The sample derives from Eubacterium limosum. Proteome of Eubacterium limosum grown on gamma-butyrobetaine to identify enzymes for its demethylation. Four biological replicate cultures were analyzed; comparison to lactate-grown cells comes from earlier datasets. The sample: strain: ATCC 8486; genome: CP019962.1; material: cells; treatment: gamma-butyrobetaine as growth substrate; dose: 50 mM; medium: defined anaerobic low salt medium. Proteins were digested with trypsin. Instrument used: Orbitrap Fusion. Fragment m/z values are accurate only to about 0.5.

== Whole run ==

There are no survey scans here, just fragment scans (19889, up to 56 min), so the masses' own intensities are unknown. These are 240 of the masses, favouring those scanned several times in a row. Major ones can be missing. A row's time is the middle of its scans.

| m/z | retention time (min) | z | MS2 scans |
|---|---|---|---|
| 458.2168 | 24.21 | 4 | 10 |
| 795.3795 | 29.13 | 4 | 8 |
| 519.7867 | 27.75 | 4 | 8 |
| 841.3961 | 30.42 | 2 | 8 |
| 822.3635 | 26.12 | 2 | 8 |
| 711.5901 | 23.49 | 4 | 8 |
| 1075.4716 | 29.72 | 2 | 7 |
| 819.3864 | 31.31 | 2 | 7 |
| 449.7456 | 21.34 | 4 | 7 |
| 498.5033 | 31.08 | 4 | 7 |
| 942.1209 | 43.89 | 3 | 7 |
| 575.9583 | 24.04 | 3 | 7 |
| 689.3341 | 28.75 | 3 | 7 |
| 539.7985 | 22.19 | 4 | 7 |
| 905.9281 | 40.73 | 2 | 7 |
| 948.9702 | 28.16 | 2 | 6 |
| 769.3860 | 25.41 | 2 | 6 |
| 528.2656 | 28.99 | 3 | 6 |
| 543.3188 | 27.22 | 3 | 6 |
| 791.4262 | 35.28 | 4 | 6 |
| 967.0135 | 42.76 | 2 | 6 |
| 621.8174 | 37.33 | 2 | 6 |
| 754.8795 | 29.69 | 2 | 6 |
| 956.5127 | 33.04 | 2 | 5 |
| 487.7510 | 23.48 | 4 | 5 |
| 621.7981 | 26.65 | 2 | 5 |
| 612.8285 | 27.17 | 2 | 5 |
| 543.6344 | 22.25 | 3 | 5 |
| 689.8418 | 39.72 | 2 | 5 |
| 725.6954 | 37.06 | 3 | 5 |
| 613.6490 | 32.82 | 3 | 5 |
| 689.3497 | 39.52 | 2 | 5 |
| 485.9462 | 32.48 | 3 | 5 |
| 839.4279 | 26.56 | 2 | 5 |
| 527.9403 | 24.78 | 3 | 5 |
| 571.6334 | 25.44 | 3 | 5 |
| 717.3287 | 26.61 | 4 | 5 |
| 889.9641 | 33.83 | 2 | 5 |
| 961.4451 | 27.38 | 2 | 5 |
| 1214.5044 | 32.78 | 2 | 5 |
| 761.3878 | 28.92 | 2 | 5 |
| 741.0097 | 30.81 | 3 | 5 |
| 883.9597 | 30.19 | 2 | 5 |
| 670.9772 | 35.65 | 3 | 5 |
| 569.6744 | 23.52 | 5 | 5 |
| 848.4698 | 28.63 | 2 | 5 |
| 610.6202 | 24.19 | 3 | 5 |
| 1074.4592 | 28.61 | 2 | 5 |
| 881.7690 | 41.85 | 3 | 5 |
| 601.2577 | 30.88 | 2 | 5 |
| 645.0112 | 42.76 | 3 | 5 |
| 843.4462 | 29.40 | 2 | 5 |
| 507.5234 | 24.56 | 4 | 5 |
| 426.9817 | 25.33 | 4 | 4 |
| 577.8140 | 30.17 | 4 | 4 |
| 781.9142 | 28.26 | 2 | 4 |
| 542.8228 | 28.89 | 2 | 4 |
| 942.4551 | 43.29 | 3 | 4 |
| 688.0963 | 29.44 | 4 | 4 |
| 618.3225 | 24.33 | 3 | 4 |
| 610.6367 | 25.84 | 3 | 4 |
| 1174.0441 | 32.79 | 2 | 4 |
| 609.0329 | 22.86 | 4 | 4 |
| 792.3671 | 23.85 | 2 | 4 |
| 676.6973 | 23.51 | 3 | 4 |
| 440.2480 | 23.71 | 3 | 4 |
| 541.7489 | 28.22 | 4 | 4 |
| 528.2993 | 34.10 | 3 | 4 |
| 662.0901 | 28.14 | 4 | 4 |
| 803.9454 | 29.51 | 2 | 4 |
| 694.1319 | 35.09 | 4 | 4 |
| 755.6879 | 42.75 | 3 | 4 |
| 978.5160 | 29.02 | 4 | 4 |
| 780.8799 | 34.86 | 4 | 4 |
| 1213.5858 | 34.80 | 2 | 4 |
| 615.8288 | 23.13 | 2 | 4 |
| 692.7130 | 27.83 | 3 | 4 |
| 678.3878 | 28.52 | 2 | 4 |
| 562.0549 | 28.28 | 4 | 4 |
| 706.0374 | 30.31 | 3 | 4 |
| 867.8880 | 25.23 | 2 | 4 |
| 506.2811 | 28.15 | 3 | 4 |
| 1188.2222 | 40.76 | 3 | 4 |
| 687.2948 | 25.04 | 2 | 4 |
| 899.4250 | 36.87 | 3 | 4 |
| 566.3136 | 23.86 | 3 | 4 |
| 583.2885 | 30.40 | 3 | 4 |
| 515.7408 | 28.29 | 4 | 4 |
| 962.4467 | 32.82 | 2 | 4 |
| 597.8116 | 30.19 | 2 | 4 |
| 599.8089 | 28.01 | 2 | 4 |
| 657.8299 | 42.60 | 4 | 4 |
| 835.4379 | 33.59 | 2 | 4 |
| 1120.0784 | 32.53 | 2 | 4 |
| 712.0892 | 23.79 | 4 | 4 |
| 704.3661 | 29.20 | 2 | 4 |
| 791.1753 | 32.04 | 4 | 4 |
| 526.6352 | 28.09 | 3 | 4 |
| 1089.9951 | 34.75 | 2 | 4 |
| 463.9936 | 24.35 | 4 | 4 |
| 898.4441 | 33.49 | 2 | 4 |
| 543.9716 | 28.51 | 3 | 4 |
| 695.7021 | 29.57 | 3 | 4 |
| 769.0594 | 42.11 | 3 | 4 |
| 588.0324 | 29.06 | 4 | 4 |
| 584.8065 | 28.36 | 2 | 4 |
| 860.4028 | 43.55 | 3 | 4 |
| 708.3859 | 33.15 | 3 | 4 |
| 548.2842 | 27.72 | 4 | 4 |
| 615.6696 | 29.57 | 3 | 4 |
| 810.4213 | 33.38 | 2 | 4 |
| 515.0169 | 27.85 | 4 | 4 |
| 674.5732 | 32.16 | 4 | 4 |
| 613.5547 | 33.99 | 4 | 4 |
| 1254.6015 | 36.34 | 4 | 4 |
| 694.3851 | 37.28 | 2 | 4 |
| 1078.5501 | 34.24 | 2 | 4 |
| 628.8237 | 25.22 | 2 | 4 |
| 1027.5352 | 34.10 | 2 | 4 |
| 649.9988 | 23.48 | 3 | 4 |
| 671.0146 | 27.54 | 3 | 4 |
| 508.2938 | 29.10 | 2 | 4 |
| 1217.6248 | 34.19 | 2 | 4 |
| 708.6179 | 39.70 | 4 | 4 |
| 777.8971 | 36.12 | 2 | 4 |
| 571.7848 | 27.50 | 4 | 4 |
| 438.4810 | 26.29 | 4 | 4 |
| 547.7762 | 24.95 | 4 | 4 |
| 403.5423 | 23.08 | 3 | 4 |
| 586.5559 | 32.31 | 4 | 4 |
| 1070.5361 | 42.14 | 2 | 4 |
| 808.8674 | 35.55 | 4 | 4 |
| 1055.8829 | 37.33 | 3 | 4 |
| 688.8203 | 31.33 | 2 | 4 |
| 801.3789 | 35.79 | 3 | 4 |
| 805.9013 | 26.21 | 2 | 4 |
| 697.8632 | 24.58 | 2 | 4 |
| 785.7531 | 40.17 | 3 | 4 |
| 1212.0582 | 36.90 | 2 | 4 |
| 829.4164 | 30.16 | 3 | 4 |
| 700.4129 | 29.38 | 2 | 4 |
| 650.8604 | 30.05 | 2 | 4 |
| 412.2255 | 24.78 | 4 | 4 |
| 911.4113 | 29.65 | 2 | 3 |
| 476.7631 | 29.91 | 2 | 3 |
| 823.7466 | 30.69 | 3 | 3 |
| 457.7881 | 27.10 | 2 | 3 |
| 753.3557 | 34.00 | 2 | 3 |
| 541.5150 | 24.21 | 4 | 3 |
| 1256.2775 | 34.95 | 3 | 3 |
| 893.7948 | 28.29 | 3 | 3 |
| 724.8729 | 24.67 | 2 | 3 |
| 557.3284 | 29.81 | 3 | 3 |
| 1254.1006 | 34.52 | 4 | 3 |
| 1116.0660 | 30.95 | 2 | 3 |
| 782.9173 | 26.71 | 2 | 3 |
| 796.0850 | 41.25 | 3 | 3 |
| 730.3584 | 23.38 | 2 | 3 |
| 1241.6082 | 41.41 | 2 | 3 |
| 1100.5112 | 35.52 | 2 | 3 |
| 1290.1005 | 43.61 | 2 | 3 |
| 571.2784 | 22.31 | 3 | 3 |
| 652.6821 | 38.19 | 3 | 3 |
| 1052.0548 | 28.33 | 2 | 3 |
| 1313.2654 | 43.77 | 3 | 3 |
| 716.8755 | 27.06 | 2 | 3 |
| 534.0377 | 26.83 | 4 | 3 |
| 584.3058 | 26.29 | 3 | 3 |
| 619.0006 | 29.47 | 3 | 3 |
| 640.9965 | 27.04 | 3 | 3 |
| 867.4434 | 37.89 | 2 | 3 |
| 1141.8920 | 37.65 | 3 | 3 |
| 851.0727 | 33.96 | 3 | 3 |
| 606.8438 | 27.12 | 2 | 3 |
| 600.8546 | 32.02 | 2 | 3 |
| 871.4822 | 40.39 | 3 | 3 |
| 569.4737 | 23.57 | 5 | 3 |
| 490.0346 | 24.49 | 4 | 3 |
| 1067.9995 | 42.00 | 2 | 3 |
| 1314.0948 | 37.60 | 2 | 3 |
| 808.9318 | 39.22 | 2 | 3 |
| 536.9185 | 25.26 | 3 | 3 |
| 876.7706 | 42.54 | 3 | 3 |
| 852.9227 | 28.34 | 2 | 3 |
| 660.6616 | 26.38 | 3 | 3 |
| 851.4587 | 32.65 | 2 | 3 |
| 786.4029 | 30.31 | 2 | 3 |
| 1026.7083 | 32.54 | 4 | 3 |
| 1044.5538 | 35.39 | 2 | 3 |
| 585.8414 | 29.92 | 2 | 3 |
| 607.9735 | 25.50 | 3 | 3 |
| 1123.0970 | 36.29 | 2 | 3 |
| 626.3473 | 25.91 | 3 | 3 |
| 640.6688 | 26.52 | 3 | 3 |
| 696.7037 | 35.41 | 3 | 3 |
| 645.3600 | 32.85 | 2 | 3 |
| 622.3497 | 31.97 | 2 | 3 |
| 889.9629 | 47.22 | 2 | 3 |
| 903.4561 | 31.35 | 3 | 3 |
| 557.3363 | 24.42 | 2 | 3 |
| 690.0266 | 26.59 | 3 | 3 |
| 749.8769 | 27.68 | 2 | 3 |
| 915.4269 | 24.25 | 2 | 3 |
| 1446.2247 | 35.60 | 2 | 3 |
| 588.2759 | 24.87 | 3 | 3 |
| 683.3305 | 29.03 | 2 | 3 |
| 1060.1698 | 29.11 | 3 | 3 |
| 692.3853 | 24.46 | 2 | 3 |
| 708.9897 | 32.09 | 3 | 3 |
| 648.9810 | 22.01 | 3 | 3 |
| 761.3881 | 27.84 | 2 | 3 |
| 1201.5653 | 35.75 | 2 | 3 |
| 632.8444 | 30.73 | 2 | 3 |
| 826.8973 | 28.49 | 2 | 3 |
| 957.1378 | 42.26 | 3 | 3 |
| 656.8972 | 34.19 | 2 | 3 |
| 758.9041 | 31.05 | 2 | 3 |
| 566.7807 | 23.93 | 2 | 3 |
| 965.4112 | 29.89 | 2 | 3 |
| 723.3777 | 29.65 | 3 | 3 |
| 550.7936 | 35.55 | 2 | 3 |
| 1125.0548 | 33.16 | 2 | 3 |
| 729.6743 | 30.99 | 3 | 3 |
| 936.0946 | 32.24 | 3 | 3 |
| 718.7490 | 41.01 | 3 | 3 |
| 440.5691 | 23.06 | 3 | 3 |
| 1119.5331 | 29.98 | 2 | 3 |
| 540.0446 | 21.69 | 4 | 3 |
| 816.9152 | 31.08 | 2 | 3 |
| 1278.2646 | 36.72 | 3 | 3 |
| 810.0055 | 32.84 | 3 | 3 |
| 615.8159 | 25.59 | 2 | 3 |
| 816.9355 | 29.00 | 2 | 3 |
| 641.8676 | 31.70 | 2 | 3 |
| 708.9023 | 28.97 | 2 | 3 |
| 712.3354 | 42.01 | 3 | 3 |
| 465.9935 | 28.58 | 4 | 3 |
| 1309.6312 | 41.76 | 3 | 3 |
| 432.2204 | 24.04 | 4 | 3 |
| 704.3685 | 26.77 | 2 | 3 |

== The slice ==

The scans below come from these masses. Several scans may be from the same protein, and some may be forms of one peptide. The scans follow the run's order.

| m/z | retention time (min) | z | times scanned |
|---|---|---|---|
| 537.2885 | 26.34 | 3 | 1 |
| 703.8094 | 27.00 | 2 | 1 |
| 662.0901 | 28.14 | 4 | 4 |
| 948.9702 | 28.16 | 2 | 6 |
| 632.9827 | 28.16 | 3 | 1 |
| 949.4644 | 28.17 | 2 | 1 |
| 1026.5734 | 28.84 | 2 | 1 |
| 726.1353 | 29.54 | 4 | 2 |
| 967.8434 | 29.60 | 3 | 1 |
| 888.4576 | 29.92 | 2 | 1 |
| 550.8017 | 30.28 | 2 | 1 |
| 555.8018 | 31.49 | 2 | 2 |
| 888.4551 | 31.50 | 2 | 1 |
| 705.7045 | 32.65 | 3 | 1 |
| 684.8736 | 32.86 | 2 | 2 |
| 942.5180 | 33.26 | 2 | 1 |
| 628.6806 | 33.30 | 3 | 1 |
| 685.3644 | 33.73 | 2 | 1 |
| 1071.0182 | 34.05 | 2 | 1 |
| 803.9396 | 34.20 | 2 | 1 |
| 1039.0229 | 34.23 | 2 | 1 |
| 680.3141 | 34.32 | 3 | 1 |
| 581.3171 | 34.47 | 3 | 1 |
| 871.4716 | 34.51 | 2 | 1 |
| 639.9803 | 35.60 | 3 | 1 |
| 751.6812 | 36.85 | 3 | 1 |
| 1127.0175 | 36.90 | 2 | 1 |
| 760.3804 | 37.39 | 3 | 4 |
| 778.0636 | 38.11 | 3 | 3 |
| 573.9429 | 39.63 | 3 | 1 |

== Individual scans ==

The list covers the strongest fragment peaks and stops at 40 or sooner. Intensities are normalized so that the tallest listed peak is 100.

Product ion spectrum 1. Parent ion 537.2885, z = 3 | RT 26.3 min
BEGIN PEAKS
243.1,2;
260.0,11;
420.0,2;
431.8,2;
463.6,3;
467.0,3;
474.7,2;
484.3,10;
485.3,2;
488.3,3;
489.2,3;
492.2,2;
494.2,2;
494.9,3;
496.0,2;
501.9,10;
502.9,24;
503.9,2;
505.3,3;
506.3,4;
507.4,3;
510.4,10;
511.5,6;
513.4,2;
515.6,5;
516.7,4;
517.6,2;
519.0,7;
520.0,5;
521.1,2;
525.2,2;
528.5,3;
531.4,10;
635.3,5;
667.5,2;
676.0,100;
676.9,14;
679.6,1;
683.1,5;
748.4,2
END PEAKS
Candidates: {"VC[Carbamidomethyl]PAIHLAIQSGSTR": "99%"}
From: tRNA-2-methylthio-N(6)-dimethylallyladenosine synthase (miaB, A0A6N3HJ78)
Peak annotations: 676.0 -> y13^2, 260.0 -> b2, 531.4 -> prec-H2O^3, 635.3 -> y6, 488.3 -> b9^2, 467.0 -> y9^2, 748.4 -> y7

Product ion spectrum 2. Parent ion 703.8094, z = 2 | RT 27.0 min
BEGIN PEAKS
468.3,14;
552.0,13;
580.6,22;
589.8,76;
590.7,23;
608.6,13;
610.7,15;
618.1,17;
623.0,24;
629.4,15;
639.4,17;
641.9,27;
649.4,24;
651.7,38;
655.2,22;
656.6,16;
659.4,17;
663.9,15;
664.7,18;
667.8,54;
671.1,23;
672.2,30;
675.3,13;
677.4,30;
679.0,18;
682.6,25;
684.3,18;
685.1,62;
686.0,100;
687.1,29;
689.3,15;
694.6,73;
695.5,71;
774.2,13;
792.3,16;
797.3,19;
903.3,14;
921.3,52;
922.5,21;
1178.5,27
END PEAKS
Candidates: {"EVSGLEDDNWDK": "90%"}
From: DUF3887 domain-containing protein (B2M23_10145, A0AAC9W3G8)
Peak annotations: 589.8 -> y10^2, 694.6 -> prec-H2O^2, 921.3 -> y7, 677.4 -> y5, 1178.5 -> y10, 922.5 -> y7 13C, 639.4 -> y11^2, 659.4 -> y5-H2O, 792.3 -> y6, 468.3 -> b5-H2O, 903.3 -> y7-H2O

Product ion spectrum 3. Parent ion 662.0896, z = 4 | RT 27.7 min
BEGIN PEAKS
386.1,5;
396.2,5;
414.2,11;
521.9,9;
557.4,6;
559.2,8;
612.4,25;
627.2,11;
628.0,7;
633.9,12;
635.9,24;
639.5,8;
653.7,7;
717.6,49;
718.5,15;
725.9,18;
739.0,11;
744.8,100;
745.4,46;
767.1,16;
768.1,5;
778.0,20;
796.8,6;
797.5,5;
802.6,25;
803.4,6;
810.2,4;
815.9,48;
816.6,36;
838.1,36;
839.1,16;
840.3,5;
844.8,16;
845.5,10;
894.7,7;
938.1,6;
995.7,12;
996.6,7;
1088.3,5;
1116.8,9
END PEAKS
Candidates: {"LSGGVGGQDSIAAVGVAAHETGHAIQDK": "99%"}
From: Zinc metallopeptidase (PTZ04_05815, A0ABT5ULH2)
Peak annotations: 744.8 -> y23^3, 717.6 -> y14^2, 838.1 -> y17^2, 802.6 -> y16^2, 778.0 -> y24^3, 725.9 -> y22^3, 767.1 -> y15^2, 844.8 -> y27^3, 995.7 -> y20^2, 414.2 -> b5, 1116.8 -> y23^2, 521.9 -> b12^2, 639.5 -> y12^2 or b8-NH3, 559.2 -> y17^3, 894.7 -> y18^2, 796.8 -> y25^3, 938.1 -> y19^2, 840.3 -> b10-H2O, 1088.3 -> y22^2, 396.2 -> b5-H2O

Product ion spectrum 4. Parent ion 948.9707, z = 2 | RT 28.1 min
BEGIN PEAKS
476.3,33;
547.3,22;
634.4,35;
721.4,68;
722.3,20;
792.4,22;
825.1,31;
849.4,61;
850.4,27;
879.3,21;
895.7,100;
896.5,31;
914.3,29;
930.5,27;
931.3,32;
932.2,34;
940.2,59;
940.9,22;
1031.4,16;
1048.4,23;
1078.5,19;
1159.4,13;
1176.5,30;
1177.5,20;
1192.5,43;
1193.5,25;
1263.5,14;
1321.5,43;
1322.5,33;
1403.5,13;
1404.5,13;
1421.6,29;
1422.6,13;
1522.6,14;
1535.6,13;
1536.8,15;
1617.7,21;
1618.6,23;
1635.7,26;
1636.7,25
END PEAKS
Candidates: {"TFIDVENQTGASSATISR": "99%"}
From: DNA-binding transcriptional regulator (B2M23_13145, A0A0U3EE56)
Peak annotations: 721.4 -> y7, 849.4 -> y9, 940.2 -> prec-H2O^2, 1192.5 -> y12, 1321.5 -> y13, 634.4 -> y6, 476.3 -> y4, 1322.5 -> y13 13C, 825.1 -> y16^2, 1176.5 -> b11, 1421.6 -> b14, 930.5 -> b8-NH3, 850.4 -> y9 13C, 1635.7 -> b16, 1636.7 -> b16 13C, 1193.5 -> y12 13C, 1618.6 -> b16-NH3, 1048.4 -> b9, 940.9 -> prec-NH3^2, 547.3 -> y5, 792.4 -> y8, 1617.7 -> b16-H2O, 1177.5 -> b11 13C, 722.3 -> y7 13C, 1078.5 -> y11, 1031.4 -> b9-NH3, 1536.8 -> y15 13C, 1522.6 -> b15, 1263.5 -> b12, 1404.5 -> b14-NH3, 1159.4 -> b11-NH3, 1403.5 -> b14-H2O, 1422.6 -> b14 13C, 1535.6 -> y15

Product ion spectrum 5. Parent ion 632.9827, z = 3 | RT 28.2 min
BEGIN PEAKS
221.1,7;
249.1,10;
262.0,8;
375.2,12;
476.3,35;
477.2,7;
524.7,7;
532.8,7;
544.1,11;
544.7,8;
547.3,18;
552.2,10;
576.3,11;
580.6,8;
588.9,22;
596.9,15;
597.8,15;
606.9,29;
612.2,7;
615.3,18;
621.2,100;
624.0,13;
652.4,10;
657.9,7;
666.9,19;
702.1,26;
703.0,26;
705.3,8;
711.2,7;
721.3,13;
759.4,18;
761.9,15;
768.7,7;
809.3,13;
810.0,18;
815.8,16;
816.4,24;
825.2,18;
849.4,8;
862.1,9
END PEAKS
Same neutral mass as scan 4, at another charge and at about the same time. The peaks in common include that scan's y4, y5, y7, y9 and y16^2.
Candidates: {"TFIDVENQTGASSATISR": "99%"}
From: DNA-binding transcriptional regulator (B2M23_13145, A0A0U3EE56)
Peak annotations: 476.3 -> y4, 588.9 -> b11^2, 666.9 -> b13-H2O^2, 759.4 -> y15-H2O^2, 547.3 -> y5, 825.2 -> y16^2, 761.9 -> b15^2, 596.9 -> y12^2, 721.3 -> y7, 375.2 -> y3, 576.3 -> b5, 652.4 -> y13-H2O^2, 249.1 -> b2, 862.1 -> b17^2, 849.4 -> y9, 705.3 -> b6, 262.0 -> y2, 477.2 -> b4, 524.7 -> b9^2, 221.1 -> a2, 768.7 -> y15^2

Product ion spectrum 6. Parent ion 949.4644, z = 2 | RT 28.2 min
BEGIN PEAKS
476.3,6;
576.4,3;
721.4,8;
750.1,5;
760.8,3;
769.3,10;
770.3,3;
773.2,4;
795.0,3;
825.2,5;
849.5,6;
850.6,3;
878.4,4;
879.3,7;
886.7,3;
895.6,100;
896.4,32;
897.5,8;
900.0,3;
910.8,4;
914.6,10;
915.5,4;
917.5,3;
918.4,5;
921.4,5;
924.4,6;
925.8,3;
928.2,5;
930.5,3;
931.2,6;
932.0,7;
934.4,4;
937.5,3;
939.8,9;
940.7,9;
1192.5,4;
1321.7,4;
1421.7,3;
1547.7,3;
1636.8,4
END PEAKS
Candidates: {"TFIDVEN[Deamidated]QTGASSATISR": "35%", "TFIDVENQ[Deamidated]TGASSATISR": "20%", "TFIDVENQTGASSATISR via the M+1 peak": "15%"}
From: DNA-binding transcriptional regulator (B2M23_13145, A0A0U3EE56), if the peptide is right
Peak annotations (best match): 769.3 -> y15^2, 940.7 -> prec-H2O^2, 721.4 -> y7, 931.2 -> b8-NH3, 476.3 -> y4, 849.5 -> y9, 1636.8 -> b16, 576.4 -> b5, 850.6 -> y9 13C, 930.5 -> b8-H2O, 1421.7 -> y14

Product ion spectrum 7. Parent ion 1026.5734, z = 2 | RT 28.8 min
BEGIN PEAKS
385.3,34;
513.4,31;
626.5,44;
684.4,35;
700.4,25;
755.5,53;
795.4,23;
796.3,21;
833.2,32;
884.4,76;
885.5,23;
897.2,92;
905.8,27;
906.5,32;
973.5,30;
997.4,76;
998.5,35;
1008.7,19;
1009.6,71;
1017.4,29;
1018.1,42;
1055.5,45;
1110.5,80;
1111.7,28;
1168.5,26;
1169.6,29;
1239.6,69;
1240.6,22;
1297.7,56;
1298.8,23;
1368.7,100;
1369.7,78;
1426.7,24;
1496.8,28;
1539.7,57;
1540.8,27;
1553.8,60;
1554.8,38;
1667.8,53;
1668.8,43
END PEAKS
Candidates: {"LKEQGKEELLEEIQPLR": "99%"}
From: 5,10-methylenetetrahydrofolate reductase (B2M23_04860, A0AAC9QST4)
Peak annotations: 1368.7 -> y11, 1110.5 -> y9, 1369.7 -> y11 13C, 997.4 -> y8, 884.4 -> y7, 1239.6 -> y10, 1553.8 -> y13, 1539.7 -> b13, 1297.7 -> b11, 1667.8 -> b14, 755.5 -> y6, 1055.5 -> b9, 626.5 -> y5, 1668.8 -> b14 13C, 1554.8 -> y13 13C, 998.5 -> y8 13C, 684.4 -> b6, 385.3 -> y3, 513.4 -> y4, 1017.4 -> prec-H2O^2, 1111.7 -> y9 13C, 1496.8 -> y12, 1540.8 -> b13 13C, 905.8 -> y15^2, 1168.5 -> b10, 1426.7 -> b12, 795.4 -> b7-H2O, 885.5 -> y7 13C, 1298.8 -> b11 13C, 1240.6 -> y10 13C

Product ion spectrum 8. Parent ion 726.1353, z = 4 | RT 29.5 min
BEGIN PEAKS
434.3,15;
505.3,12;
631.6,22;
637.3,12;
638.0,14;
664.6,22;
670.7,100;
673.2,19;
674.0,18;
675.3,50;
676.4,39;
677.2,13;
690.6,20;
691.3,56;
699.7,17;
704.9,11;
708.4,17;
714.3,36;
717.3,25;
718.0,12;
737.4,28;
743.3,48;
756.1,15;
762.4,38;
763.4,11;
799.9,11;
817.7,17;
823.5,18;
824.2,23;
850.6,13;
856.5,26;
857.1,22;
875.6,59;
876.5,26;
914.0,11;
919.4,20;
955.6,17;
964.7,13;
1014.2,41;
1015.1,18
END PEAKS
Candidates: {"YKPVQHIAQQSETGSATTVISGLAVGMK": "90%"}
From: Putative K(+)-stimulated pyrophosphate-energized sodium pump (hppA, A0AAC9W1P5)
Peak annotations: 875.6 -> y9, 675.3 -> y7, 743.3 -> b21^3, 1014.2 -> b19^2, 762.4 -> y8, 714.3 -> b20^3, 876.5 -> y9 13C, 955.6 -> b18-H2O^2, 434.3 -> y4, 756.1 -> b13^2, 964.7 -> b18^2, 505.3 -> y5, 763.4 -> y8 13C, 914.0 -> b17^2

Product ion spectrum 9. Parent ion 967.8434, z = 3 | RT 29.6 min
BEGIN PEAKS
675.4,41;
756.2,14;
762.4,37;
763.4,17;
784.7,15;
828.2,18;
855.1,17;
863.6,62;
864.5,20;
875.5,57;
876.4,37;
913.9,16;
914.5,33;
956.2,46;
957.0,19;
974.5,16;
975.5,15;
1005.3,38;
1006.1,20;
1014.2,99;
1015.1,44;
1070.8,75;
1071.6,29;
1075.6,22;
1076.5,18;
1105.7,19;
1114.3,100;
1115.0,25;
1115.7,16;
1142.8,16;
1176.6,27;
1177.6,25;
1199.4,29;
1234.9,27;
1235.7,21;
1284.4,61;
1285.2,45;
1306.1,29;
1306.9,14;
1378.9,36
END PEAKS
The same neutral mass as scan 8, in a different charge state and at about the same time. Shared peaks include scan 8's b19^2, y7, y8 and y9.
Candidates: {"YKPVQHIAQQSETGSATTVISGLAVGMK": "99%"}
From: Putative K(+)-stimulated pyrophosphate-energized sodium pump (hppA, A0AAC9W1P5)
Peak annotations: 1114.3 -> b21^2, 1014.2 -> b19^2, 1070.8 -> b20^2, 863.6 -> b16^2, 1284.4 -> b25^2, 875.5 -> y9, 675.4 -> y7, 876.4 -> y9 13C, 762.4 -> y8, 1306.1 -> y26^2, 1176.6 -> y12, 1234.9 -> b24^2, 1177.6 -> y12 13C, 1075.6 -> y11, 828.2 -> b15^2, 1076.5 -> y11 13C, 763.4 -> y8 13C, 855.1 -> y18^2, 974.5 -> y10, 913.9 -> b17^2 or y27^3, 1142.8 -> b22^2, 784.7 -> b14^2

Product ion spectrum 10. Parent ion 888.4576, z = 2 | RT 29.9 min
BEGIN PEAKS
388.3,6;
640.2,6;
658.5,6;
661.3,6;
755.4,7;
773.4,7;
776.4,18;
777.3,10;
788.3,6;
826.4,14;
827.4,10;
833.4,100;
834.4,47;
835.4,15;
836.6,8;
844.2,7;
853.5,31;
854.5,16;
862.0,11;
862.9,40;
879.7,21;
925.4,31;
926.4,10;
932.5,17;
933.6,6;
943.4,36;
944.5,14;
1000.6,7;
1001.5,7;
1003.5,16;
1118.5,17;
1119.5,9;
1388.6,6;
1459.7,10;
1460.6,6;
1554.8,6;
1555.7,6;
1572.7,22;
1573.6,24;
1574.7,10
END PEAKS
Candidates: {"SITDQLDAVGN[Deamidated]TTAAIGK": "98%"}
From: Putative K(+)-stimulated pyrophosphate-energized sodium pump (hppA, A0AAC9W1P5)
Peak annotations: 833.4 -> y9, 834.4 -> y9 13C, 943.4 -> b9, 925.4 -> b9-H2O, 1573.6 -> b16 13C, 1572.7 -> b16, 879.7 -> prec-H2O^2, 776.4 -> y8, 932.5 -> y10, 1118.5 -> y12, 1003.5 -> y11, 826.4 -> b8-H2O, 944.5 -> b9 13C, 926.4 -> b9-H2O 13C, 777.3 -> y8 13C, 1459.7 -> b15, 827.4 -> b8-H2O 13C, 1119.5 -> y12 13C, 1000.6 -> b10, 844.2 -> b8, 755.4 -> b7-H2O, 773.4 -> b7, 1388.6 -> b14, 661.3 -> y7, 388.3 -> y4, 1460.6 -> b15 13C, 1554.8 -> b16-H2O, 640.2 -> b6-H2O, 788.3 -> y16^2, 933.6 -> y10 13C

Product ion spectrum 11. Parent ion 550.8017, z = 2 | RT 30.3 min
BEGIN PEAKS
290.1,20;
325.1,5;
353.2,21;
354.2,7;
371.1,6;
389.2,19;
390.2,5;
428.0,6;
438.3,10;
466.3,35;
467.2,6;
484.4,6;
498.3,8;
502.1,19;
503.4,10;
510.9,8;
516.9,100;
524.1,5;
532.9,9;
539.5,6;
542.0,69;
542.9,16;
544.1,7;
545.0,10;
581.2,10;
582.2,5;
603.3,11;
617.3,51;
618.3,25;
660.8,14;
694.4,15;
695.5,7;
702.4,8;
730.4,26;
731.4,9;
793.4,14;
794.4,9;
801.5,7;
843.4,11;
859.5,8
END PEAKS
Candidates: {"EQIIDLVDR": "99%"}
From: tRNA-2-methylthio-N(6)-dimethylallyladenosine synthase (miaB, A0A6N3HJ78)
Peak annotations: 542.0 -> prec-H2O^2, 617.3 -> y5, 466.3 -> b4-H2O, 730.4 -> y6, 618.3 -> y5 13C, 353.2 -> b3-H2O, 290.1 -> y2, 502.1 -> y4, 389.2 -> y3, 694.4 -> b6-H2O, 793.4 -> b7-H2O, 843.4 -> y7, 581.2 -> b5-H2O, 731.4 -> y6 13C, 390.2 -> y3 13C

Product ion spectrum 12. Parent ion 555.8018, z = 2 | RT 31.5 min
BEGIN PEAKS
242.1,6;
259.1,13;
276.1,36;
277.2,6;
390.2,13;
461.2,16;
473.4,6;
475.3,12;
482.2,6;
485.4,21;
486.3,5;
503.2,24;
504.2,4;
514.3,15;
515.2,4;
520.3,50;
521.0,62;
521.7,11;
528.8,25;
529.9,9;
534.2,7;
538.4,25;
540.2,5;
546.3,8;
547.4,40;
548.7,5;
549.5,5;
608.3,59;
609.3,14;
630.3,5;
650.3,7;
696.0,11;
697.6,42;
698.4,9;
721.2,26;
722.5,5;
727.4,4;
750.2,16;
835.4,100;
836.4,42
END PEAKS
Candidates: {"FQNIFSNLK": "99%"}
From: Signal recognition particle protein (ffh, A0AAC9W485)
Peak annotations: 835.4 -> y7, 608.3 -> y5, 836.4 -> y7 13C, 276.1 -> b2, 721.2 -> y6, 503.2 -> b4, 461.2 -> y4, 609.3 -> y5 13C, 390.2 -> b3, 259.1 -> b2-NH3, 650.3 -> b5, 482.2 -> y8^2, 242.1 -> y2-H2O, 504.2 -> b4 13C

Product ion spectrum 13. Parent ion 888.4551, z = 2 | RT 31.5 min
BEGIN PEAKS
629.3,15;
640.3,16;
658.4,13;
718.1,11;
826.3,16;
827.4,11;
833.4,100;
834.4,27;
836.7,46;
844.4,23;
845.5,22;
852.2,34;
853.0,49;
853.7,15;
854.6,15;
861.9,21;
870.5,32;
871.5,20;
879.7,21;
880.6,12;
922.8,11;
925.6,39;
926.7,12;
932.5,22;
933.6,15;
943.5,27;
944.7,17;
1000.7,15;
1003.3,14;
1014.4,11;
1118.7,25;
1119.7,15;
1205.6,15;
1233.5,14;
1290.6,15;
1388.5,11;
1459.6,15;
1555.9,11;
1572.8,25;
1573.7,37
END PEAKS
Same precursor as scan 10, but 2 min later. The peaks in common include scan 10's b9, b10, b14, b15, b16, y9, y10 and y12.
Candidates: {"SITDQLDAVGN[Deamidated]TTAAIGK": "80%"}
From: Putative K(+)-stimulated pyrophosphate-energized sodium pump (hppA, A0AAC9W1P5), if the peptide is right
Peak annotations: 833.4 -> y9, 925.6 -> b9-H2O, 943.5 -> b9, 834.4 -> y9 13C, 1572.8 -> b16, 1118.7 -> y12, 844.4 -> b8, 932.5 -> y10, 879.7 -> prec-H2O^2, 826.3 -> b8-H2O, 640.3 -> b6-H2O, 1000.7 -> b10, 1459.6 -> b15, 1119.7 -> y12 13C, 933.6 -> y10 13C, 658.4 -> b6, 926.7 -> b9-H2O 13C, 1388.5 -> b14, 1555.9 -> b16-NH3

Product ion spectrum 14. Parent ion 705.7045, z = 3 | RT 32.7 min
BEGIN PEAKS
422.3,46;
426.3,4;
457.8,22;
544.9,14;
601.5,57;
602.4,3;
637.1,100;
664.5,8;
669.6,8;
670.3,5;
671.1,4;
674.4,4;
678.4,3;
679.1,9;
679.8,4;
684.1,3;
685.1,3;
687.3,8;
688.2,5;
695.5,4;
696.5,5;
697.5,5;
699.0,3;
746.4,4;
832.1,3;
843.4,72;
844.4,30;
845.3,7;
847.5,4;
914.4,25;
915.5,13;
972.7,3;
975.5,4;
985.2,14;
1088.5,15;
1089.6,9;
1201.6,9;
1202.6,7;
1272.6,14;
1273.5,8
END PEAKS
Candidates: {"AVAALEEYQLIAPGEEQGVK": "90%"}
From: Zinc metallopeptidase (PTZ04_05815, A0ABT5ULH2)
Peak annotations: 637.1 -> b12^2, 843.4 -> y8, 601.5 -> b11^2, 422.3 -> y8^2, 844.4 -> y8 13C, 914.4 -> y9, 457.8 -> y9^2, 1088.5 -> b10, 1272.6 -> b12, 544.9 -> b10^2, 985.2 -> b19^2, 915.5 -> y9 13C, 1089.6 -> b10 13C, 1201.6 -> b11, 1273.5 -> b12 13C, 1202.6 -> b11 13C, 746.4 -> y7, 975.5 -> b9, 426.3 -> b5, 847.5 -> b8

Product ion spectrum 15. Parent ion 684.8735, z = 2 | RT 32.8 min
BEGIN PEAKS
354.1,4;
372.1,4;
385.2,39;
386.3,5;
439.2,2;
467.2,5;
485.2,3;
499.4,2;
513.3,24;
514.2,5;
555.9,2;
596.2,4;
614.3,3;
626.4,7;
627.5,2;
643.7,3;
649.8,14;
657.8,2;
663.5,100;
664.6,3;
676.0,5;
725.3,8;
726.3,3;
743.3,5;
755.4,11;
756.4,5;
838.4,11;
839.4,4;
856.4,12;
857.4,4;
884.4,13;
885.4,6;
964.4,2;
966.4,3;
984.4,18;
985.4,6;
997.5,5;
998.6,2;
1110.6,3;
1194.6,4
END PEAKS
Compared with scan 7, this peptide measures about 683.40 Da lighter. Recurring here: scan 7's y3, y4, y5, y6, y7, y8 and y9. Moved by the same mass: that scan's b9 to 372.1 (b3 here), b10 to 485.2 (b4 here), b11 to 614.3 (b5 here), b12 to 743.3 (b6 here), b13 to 856.4 (b7 here).
Candidates: {"EELLEEIQPLR": "99%"}
From: 5,10-methylenetetrahydrofolate reductase (B2M23_04860, A0AAC9QST4)
Peak annotations: 385.2 -> y3, 513.3 -> y4, 984.4 -> b8, 884.4 -> y7, 856.4 -> b7, 838.4 -> b7-H2O, 755.4 -> y6, 725.3 -> b6-H2O, 626.4 -> y5, 985.4 -> b8 13C, 885.4 -> y7 13C, 467.2 -> b4-H2O, 386.3 -> y3 13C, 676.0 -> prec-H2O^2, 514.2 -> y4 13C, 997.5 -> y8, 756.4 -> y6 13C, 743.3 -> b6, 857.4 -> b7 13C, 596.2 -> b5-H2O, 372.1 -> b3, 1194.6 -> b10, 354.1 -> b3-H2O, 726.3 -> b6-H2O 13C, 485.2 -> b4, 1110.6 -> y9, 966.4 -> b8-H2O, 614.3 -> b5, 998.6 -> y8 13C, 627.5 -> y5 13C

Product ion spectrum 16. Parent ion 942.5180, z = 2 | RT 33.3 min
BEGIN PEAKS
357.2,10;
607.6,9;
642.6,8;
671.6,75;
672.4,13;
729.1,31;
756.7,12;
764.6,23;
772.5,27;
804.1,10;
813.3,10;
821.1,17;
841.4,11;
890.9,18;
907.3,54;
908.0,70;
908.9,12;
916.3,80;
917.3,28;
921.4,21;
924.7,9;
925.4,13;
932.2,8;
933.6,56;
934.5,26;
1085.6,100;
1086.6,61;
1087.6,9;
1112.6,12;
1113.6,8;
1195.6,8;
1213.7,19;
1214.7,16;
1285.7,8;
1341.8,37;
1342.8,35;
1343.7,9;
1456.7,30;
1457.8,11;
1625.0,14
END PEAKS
Candidates: {"GWLAN[Deamidated]GAKPTDTVQALLK": "65%"}
From: Small ribosomal subunit protein bS16 (rpsP, A0AAC9W423), if the peptide is right
Peak annotations: 1085.6 -> y10, 671.6 -> y6, 1086.6 -> y10 13C, 933.6 -> prec-H2O^2, 1341.8 -> y13, 1342.8 -> y13 13C, 729.1 -> y14^2, 1456.7 -> y14, 772.5 -> y7, 764.6 -> y15^2, 1213.7 -> y11, 821.1 -> y16^2, 1214.7 -> y11 13C, 1625.0 -> b16, 672.4 -> y6 13C, 1112.6 -> b11, 1457.8 -> y14 13C, 813.3 -> b16^2, 357.2 -> b3, 607.6 -> y11^2 or b12^2, 1113.6 -> b11 13C, 642.6 -> y12^2

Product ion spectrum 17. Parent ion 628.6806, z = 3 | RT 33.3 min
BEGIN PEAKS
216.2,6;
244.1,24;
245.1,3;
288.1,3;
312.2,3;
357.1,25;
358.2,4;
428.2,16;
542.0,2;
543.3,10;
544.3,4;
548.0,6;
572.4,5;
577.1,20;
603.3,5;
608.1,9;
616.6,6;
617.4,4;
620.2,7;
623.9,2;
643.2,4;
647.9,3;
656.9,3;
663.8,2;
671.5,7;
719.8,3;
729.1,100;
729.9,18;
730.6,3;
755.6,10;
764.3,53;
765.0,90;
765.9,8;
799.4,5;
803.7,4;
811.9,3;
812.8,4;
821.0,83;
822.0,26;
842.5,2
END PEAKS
Candidates: {"GWLAN[Deamidated]GAKPTDTVQALLK": "80%"}
From: Small ribosomal subunit protein bS16 (rpsP, A0AAC9W423), if the peptide is right
Peak annotations: 729.1 -> y14^2, 821.0 -> y16^2, 764.3 -> y15^2, 357.1 -> b3, 244.1 -> b2, 428.2 -> b4, 543.3 -> b5 or y10^2, 572.4 -> y5, 799.4 -> b8, 358.2 -> b3 13C, 656.9 -> b13^2, 647.9 -> b13-H2O^2

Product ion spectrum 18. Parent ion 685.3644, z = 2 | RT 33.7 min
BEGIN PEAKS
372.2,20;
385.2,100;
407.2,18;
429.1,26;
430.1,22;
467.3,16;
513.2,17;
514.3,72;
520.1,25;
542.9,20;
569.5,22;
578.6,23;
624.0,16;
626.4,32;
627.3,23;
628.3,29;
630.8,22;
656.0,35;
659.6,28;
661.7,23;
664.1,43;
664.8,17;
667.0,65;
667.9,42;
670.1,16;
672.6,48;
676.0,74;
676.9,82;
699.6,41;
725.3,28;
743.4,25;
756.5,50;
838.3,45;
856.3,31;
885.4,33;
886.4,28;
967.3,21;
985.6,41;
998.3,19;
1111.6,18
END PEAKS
Relative to scan 15, this peptide measures about 0.98 Da heavier. The peaks in common include that scan's b3, b6, b7 and y3.
Candidates: {"EELLEEIQ[Deamidated]PLR": "99%"}
From: 5,10-methylenetetrahydrofolate reductase (B2M23_04860, A0AAC9QST4)
Peak annotations: 385.2 -> y3, 676.0 -> prec-H2O^2, 514.3 -> y4, 756.5 -> y6, 985.6 -> b8, 885.4 -> y7, 856.3 -> b7, 725.3 -> b6-H2O, 743.4 -> b6, 967.3 -> b8-H2O, 372.2 -> b3, 998.3 -> y8, 1111.6 -> y9, 467.3 -> b4-H2O

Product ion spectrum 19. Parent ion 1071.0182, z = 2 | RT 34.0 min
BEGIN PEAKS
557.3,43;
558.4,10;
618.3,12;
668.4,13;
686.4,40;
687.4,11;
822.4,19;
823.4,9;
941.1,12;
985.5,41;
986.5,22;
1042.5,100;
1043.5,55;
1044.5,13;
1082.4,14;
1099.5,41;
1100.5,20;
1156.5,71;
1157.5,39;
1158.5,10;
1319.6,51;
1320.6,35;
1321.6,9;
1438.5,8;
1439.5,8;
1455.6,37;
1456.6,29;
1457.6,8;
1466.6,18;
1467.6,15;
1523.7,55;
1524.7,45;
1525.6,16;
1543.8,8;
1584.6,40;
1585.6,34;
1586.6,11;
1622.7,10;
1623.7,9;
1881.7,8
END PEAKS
Candidates: {"FIEEVGFYNPC[Carbamidomethyl]VEPAELK": "99%"}
From: Small ribosomal subunit protein bS16 (rpsP, A0AAC9W423)
Peak annotations: 1042.5 -> y9, 1156.5 -> y10, 1523.7 -> y13, 1043.5 -> y9 13C, 1319.6 -> y11, 1524.7 -> y13 13C, 557.3 -> y5, 985.5 -> b8, 1099.5 -> b9, 1584.6 -> b13, 686.4 -> y6, 1157.5 -> y10 13C, 1455.6 -> b12, 1320.6 -> y11 13C, 1585.6 -> b13 13C, 1456.6 -> b12 13C, 986.5 -> b8 13C, 1100.5 -> b9 13C, 822.4 -> b7, 1466.6 -> y12, 1467.6 -> y12 13C, 1082.4 -> b9-NH3, 668.4 -> y6-H2O, 941.1 -> y16^2, 618.3 -> b5, 687.4 -> y6 13C, 1622.7 -> y14, 558.4 -> y5 13C, 1623.7 -> y14 13C, 823.4 -> b7 13C, 1438.5 -> b12-NH3, 1881.7 -> b16, 1439.5 -> b12-NH3 13C

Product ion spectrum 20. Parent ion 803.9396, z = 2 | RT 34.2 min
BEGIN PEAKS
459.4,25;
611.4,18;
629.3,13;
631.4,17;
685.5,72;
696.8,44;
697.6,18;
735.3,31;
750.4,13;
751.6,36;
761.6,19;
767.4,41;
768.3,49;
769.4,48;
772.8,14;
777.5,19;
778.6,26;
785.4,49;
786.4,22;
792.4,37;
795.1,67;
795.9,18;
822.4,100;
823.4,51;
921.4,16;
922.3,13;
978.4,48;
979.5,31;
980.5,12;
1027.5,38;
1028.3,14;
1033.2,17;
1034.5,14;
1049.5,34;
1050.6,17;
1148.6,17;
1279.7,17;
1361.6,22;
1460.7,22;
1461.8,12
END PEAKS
Candidates: {"TILTEAGVSFENVVK": "99%"}
From: RidA family protein (PTZ04_07055, A0ABT5UM60)
Peak annotations: 822.4 -> y7, 795.1 -> prec-H2O^2, 823.4 -> y7 13C, 785.4 -> b8, 978.4 -> y9, 696.8 -> y13^2, 767.4 -> b8-H2O, 1049.5 -> y10, 735.3 -> y6, 979.5 -> y9 13C, 459.4 -> y4, 1460.7 -> b14, 1361.6 -> b13, 786.4 -> b8 13C, 611.4 -> b6-H2O, 1050.6 -> y10 13C, 1148.6 -> b11, 631.4 -> y12-H2O^2, 1279.7 -> y12, 921.4 -> y8, 629.3 -> b6, 1461.8 -> b14 13C

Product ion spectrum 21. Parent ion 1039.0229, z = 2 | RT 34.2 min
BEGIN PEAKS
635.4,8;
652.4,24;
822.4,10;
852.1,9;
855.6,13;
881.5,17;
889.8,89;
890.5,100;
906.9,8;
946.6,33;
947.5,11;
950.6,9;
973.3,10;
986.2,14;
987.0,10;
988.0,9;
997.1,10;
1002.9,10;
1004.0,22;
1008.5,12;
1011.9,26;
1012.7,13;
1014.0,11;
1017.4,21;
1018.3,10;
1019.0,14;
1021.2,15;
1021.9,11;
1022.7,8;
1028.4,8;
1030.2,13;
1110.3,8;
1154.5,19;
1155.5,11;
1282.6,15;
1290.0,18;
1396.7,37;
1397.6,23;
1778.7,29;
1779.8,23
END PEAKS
Candidates: {"NALPDAVNQGFQNYLGEVK": "90%"}
From: MFS transporter (PTZ04_02585, A0ABT5UJQ8)
Peak annotations: 889.8 -> y16^2, 1396.7 -> y12, 946.6 -> y17^2, 1778.7 -> y16, 1779.8 -> y16 13C, 1397.6 -> y12 13C, 1154.5 -> y10, 1282.6 -> y11, 1030.2 -> prec-H2O^2, 1155.5 -> y10 13C, 822.4 -> y7, 950.6 -> y8

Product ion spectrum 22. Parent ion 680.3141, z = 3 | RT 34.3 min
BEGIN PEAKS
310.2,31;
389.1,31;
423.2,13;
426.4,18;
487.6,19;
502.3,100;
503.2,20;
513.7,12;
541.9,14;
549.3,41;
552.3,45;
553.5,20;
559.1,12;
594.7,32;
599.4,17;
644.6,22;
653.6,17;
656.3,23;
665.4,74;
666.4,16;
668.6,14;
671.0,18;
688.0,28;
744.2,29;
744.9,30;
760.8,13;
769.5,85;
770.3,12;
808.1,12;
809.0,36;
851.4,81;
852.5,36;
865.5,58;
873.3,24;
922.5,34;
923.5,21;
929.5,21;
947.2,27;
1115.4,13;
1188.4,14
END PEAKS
Candidates: {"C[Carbamidomethyl]EVIPENDC[Carbamidomethyl]AWIEIYK": "99%"}
From: 5,10-methylenetetrahydrofolate reductase (B2M23_04860, A0AAC9QST4)
Peak annotations: 502.3 -> b4, 769.5 -> y12^2, 851.4 -> y6, 665.4 -> y5, 865.5 -> b14^2, 552.3 -> y4, 809.0 -> b13^2, 852.5 -> y6 13C, 922.5 -> y7, 594.7 -> b10^2, 310.2 -> y2, 389.1 -> b3, 688.0 -> b11^2, 947.2 -> b15^2, 656.3 -> y10^2, 923.5 -> y7 13C, 553.5 -> y4 13C, 503.2 -> b4 13C, 426.4 -> y6^2, 599.4 -> y9^2 or b5, 666.4 -> y5 13C, 541.9 -> y8^2, 1188.4 -> b10, 423.2 -> y3, 559.1 -> b9^2

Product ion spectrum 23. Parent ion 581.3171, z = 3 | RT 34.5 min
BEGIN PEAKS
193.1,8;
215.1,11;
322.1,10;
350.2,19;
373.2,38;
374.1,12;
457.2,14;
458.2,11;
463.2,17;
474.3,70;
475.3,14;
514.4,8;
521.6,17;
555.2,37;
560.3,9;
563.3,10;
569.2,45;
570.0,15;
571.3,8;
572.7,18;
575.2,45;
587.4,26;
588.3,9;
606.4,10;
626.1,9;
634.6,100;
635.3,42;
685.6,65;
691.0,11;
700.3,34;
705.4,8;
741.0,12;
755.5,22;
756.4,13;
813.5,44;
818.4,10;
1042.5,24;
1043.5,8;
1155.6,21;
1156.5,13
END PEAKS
Candidates: {"VDELGGTLGEALLTPTR": "99%"}
From: Phosphoribosylformylglycinamidine cyclo-ligase (purM, A0AAC9QVI8)
Peak annotations: 474.3 -> y4, 685.6 -> b14^2, 569.2 -> b12-H2O^2, 575.2 -> prec-H2O^3, 635.3 -> b13^2, 373.2 -> y3, 700.3 -> y6 or y14^2, 587.4 -> y5, 1042.5 -> b11, 755.5 -> y15-H2O^2, 1155.6 -> b12, 521.6 -> b11^2, 457.2 -> b4, 475.3 -> y4 13C, 1156.5 -> b12 13C, 374.1 -> y3 13C, 691.0 -> y14-H2O^2, 215.1 -> b2, 626.1 -> b13-H2O^2, 588.3 -> y5 13C, 571.3 -> b6, 1043.5 -> b11 13C

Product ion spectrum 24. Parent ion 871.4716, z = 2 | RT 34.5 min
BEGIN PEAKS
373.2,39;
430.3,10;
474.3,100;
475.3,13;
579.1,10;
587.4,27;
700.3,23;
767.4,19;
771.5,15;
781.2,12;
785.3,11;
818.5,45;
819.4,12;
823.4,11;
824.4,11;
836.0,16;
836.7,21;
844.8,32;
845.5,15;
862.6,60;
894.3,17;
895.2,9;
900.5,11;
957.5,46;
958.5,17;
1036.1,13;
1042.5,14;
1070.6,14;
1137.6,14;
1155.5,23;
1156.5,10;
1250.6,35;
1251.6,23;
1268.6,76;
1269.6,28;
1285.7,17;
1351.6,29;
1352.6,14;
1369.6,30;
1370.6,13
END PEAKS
Same neutral mass as scan 23, in a different charge state and at about the same time. Shared peaks include that scan's b11, b12, y3, y4 and y5.
Candidates: {"VDELGGTLGEALLTPTR": "99%"}
From: Phosphoribosylformylglycinamidine cyclo-ligase (purM, A0AAC9QVI8)
Peak annotations: 474.3 -> y4, 1268.6 -> b13, 862.6 -> prec-H2O^2, 957.5 -> y9, 373.2 -> y3, 1250.6 -> b13-H2O, 1369.6 -> b14, 1351.6 -> b14-H2O, 1269.6 -> b13 13C, 587.4 -> y5, 1155.5 -> b12, 1251.6 -> b13-H2O 13C, 700.3 -> y6 or y14^2, 767.4 -> b8-H2O, 958.5 -> y9 13C, 1285.7 -> y13, 771.5 -> y7, 1352.6 -> b14-H2O 13C, 1137.6 -> b12-H2O, 1070.6 -> y10, 1042.5 -> b11, 1370.6 -> b14 13C, 475.3 -> y4 13C, 900.5 -> y8, 785.3 -> b8, 1156.5 -> b12 13C

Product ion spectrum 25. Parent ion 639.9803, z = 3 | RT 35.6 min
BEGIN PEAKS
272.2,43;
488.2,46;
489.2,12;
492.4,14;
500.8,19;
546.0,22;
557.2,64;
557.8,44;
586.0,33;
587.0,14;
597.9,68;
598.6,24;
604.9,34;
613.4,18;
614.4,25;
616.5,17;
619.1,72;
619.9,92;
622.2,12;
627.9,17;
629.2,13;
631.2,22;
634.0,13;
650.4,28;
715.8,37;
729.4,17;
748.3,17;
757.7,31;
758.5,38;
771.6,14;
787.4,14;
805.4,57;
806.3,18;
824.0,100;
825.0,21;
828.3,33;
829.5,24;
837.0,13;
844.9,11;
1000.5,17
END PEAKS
Candidates: unknown

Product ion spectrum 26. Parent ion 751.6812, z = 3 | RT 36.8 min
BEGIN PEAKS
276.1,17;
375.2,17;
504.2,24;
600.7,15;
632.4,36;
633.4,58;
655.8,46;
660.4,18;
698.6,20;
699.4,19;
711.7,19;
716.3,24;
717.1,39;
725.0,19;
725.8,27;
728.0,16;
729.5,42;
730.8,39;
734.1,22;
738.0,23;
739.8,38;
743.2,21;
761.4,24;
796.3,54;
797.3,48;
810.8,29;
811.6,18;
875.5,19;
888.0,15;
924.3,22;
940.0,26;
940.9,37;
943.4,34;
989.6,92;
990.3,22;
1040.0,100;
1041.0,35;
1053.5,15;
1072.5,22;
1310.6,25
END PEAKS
Candidates: {"LLC[Carbamidomethyl]C[Carbamidomethyl]LTYEQEFYEEVTR": "99%"}
From: Stage 0 sporulation protein (B2M23_02990, A0AAC9QRZ4)
Peak annotations: 1040.0 -> b16^2, 989.6 -> b15^2, 633.4 -> y5, 796.3 -> y6, 655.8 -> b10^2, 729.5 -> b11^2, 943.4 -> y7, 810.8 -> b12^2, 940.0 -> b14^2, 1310.6 -> b10, 504.2 -> y4, 761.4 -> b6, 738.0 -> y11-H2O^2, 1072.5 -> y8, 924.3 -> b7, 875.5 -> b13^2, 660.4 -> b5, 375.2 -> y3, 276.1 -> y2, 600.7 -> y9^2, 1053.5 -> b8

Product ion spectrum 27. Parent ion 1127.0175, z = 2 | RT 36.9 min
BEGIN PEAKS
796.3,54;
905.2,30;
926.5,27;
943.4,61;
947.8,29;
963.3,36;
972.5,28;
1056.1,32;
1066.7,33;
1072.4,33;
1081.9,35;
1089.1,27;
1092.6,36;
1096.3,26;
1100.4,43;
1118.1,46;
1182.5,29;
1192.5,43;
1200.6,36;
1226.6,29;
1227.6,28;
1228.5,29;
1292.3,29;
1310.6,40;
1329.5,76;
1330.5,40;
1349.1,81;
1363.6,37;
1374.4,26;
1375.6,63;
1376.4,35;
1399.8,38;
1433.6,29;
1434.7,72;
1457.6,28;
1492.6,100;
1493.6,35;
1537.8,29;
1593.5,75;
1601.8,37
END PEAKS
The same neutral mass as scan 26, at another charge and at about the same time. Shared peaks include that scan's b10, y6, y7 and y8.
Candidates: {"LLC[Carbamidomethyl]C[Carbamidomethyl]LTYEQEFYEEVTR": "90%"}
From: Stage 0 sporulation protein (B2M23_02990, A0AAC9QRZ4)
Peak annotations: 1492.6 -> y11, 1329.5 -> y10, 1593.5 -> y12, 943.4 -> y7, 796.3 -> y6, 1118.1 -> prec-H2O^2, 1330.5 -> y10 13C, 1310.6 -> b10, 1200.6 -> y9, 1493.6 -> y11 13C, 1072.4 -> y8, 1182.5 -> y9-H2O, 1457.6 -> b11

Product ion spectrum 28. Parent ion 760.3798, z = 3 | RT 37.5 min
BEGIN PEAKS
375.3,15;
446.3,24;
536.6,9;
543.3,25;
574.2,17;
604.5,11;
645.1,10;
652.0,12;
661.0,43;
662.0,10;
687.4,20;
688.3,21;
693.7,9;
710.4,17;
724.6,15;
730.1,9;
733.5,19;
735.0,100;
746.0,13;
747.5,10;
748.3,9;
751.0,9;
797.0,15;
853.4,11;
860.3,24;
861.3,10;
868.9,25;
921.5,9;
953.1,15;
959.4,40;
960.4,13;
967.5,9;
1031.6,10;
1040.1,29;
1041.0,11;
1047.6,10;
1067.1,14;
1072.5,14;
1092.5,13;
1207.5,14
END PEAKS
Candidates: no confident match

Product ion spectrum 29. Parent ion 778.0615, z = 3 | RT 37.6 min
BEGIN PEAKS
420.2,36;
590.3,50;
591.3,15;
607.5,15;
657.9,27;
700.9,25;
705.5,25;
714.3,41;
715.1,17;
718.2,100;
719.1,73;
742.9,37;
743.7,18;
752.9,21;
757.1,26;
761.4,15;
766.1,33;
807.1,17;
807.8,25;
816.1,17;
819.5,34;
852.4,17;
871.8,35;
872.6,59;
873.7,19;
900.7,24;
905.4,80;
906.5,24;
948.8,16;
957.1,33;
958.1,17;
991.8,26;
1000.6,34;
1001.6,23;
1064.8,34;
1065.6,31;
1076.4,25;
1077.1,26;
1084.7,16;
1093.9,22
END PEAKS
Candidates: {"AKEEINAQSLETLWEGLSEGK": "99%"}
From: DUF3887 domain-containing protein (B2M23_10145, A0AAC9W3G8)
Peak annotations: 905.4 -> y8, 590.3 -> y6, 714.3 -> b13^2, 420.2 -> y4, 871.8 -> b15^2, 1064.8 -> b19^2, 1000.6 -> b18^2, 957.1 -> b17^2, 657.9 -> b12^2, 705.5 -> b13-H2O^2, 807.8 -> b14^2, 906.5 -> y8 13C, 900.7 -> b16^2, 1093.9 -> b20^2, 1084.7 -> b10 or b20-H2O^2, 591.3 -> y6 13C, 607.5 -> b11^2

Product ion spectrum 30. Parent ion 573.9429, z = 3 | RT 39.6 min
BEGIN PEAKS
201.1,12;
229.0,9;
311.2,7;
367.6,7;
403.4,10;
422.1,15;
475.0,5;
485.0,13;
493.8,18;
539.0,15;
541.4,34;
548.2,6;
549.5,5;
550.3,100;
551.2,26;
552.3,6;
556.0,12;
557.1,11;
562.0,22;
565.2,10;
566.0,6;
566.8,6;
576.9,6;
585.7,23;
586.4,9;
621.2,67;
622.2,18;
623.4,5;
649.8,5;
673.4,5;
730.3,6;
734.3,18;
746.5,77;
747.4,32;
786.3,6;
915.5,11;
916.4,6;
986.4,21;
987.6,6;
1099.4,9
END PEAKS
Candidates: {"DLTDEVIEAIAQC[Carbamidomethyl]DK": "99%"}
From: tRNA-2-methylthio-N(6)-dimethylallyladenosine synthase (miaB, A0A6N3HJ78)
Peak annotations: 550.3 -> b10^2 or y4, 746.5 -> y13^2, 621.2 -> y5, 541.4 -> b10-H2O^2, 585.7 -> b11^2, 986.4 -> b9, 493.8 -> b9^2, 622.2 -> y5 13C, 734.3 -> y6, 422.1 -> y3, 485.0 -> b9-H2O^2, 201.1 -> a2, 915.5 -> b8, 565.2 -> y10-NH3^2 or y10-H2O^2, 403.4 -> y7^2, 229.0 -> b2, 1099.4 -> b10, 367.6 -> y6^2, 311.2 -> y5^2, 786.3 -> b7, 730.3 -> b13^2, 987.6 -> b9 13C, 576.9 -> b11-H2O^2, 649.8 -> b12^2, 673.4 -> b6

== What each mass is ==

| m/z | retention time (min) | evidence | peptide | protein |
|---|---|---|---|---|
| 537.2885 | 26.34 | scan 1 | VC[Carbamidomethyl]PAIHLAIQSGSTR | miaB |
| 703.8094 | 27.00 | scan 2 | EVSGLEDDNWDK | DUF3887 domain-containing protein (A0AAC9W3G8) |
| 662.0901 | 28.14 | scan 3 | LSGGVGGQDSIAAVGVAAHETGHAIQDK | Zinc metallopeptidase (A0ABT5ULH2) |
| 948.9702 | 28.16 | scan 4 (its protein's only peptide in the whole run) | TFIDVENQTGASSATISR | DNA-binding transcriptional regulator (A0A0U3EE56) (rests on one peptide) |
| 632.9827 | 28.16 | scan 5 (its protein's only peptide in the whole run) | TFIDVENQTGASSATISR | DNA-binding transcriptional regulator (A0A0U3EE56) (rests on one peptide) |
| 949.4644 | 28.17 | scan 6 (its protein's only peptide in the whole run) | TFIDVEN[Deamidated]QTGASSATISR (only a guess) | DNA-binding transcriptional regulator (A0A0U3EE56), if the peptide is right (rests on one peptide) |
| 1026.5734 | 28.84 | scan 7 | LKEQGKEELLEEIQPLR | 5,10-methylenetetrahydrofolate reductase (A0AAC9QST4) |
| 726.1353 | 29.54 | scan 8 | YKPVQHIAQQSETGSATTVISGLAVGMK | hppA |
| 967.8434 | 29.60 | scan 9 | YKPVQHIAQQSETGSATTVISGLAVGMK | hppA |
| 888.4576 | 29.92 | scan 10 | SITDQLDAVGN[Deamidated]TTAAIGK | hppA |
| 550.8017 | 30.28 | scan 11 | EQIIDLVDR | miaB |
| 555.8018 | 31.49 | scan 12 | FQNIFSNLK | ffh |
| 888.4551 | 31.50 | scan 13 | SITDQLDAVGN[Deamidated]TTAAIGK (uncertain) | hppA, if the peptide is right |
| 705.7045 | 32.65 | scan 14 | AVAALEEYQLIAPGEEQGVK | Zinc metallopeptidase (A0ABT5ULH2) |
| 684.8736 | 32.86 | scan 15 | EELLEEIQPLR | 5,10-methylenetetrahydrofolate reductase (A0AAC9QST4) |
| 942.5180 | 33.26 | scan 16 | GWLAN[Deamidated]GAKPTDTVQALLK (uncertain) | rpsP, if the peptide is right |
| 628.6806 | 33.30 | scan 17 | GWLAN[Deamidated]GAKPTDTVQALLK (uncertain) | rpsP, if the peptide is right |
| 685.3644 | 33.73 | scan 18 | EELLEEIQ[Deamidated]PLR | 5,10-methylenetetrahydrofolate reductase (A0AAC9QST4) |
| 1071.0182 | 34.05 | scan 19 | FIEEVGFYNPC[Carbamidomethyl]VEPAELK | rpsP |
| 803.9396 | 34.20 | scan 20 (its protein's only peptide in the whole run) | TILTEAGVSFENVVK | RidA family protein (A0ABT5UM60) (rests on one peptide) |
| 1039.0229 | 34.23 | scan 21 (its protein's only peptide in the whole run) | NALPDAVNQGFQNYLGEVK | MFS transporter (A0ABT5UJQ8) (rests on one peptide) |
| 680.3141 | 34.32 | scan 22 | C[Carbamidomethyl]EVIPENDC[Carbamidomethyl]AWIEIYK | 5,10-methylenetetrahydrofolate reductase (A0AAC9QST4) |
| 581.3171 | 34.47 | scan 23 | VDELGGTLGEALLTPTR | purM |
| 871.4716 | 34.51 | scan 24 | VDELGGTLGEALLTPTR | purM |
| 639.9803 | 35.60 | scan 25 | unassigned | - |
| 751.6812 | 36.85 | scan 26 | LLC[Carbamidomethyl]C[Carbamidomethyl]LTYEQEFYEEVTR | Stage 0 sporulation protein (A0AAC9QRZ4) |
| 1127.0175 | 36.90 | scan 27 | LLC[Carbamidomethyl]C[Carbamidomethyl]LTYEQEFYEEVTR | Stage 0 sporulation protein (A0AAC9QRZ4) |
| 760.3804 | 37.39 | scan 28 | unassigned | - |
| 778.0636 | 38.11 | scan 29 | AKEEINAQSLETLWEGLSEGK | DUF3887 domain-containing protein (A0AAC9W3G8) |
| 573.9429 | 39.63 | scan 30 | DLTDEVIEAIAQC[Carbamidomethyl]DK | miaB |

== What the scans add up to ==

- Scans 1, 11 and 30: 3 peptides of tRNA-2-methylthio-N(6)-dimethylallyladenosine synthase (miaB, A0A6N3HJ78). These scans cover residues 242-271 and 283-291 of its 439 residues.
- Scans 2 and 29: 2 peptides of DUF3887 domain-containing protein (B2M23_10145, A0AAC9W3G8). These scans cover residues 65-85 and 90-101 of its 134 residues.
- Scans 3 and 14: 2 peptides of Zinc metallopeptidase (PTZ04_05815, A0ABT5ULH2). These scans cover residues 82-109 and 182-201 of its 232 residues.
- Scans 7, 15, 18 and 22: 3 peptides of 5,10-methylenetetrahydrofolate reductase (B2M23_04860, A0AAC9QST4). These scans cover residues 167-182 and 184-200 of its 221 residues.
- Scans 8, 9 and 10: 2 peptides of Putative K(+)-stimulated pyrophosphate-energized sodium pump (hppA, A0AAC9W1P5). These scans cover residues 334-361 and 428-445 of its 656 residues. Scan 13 may belong here too.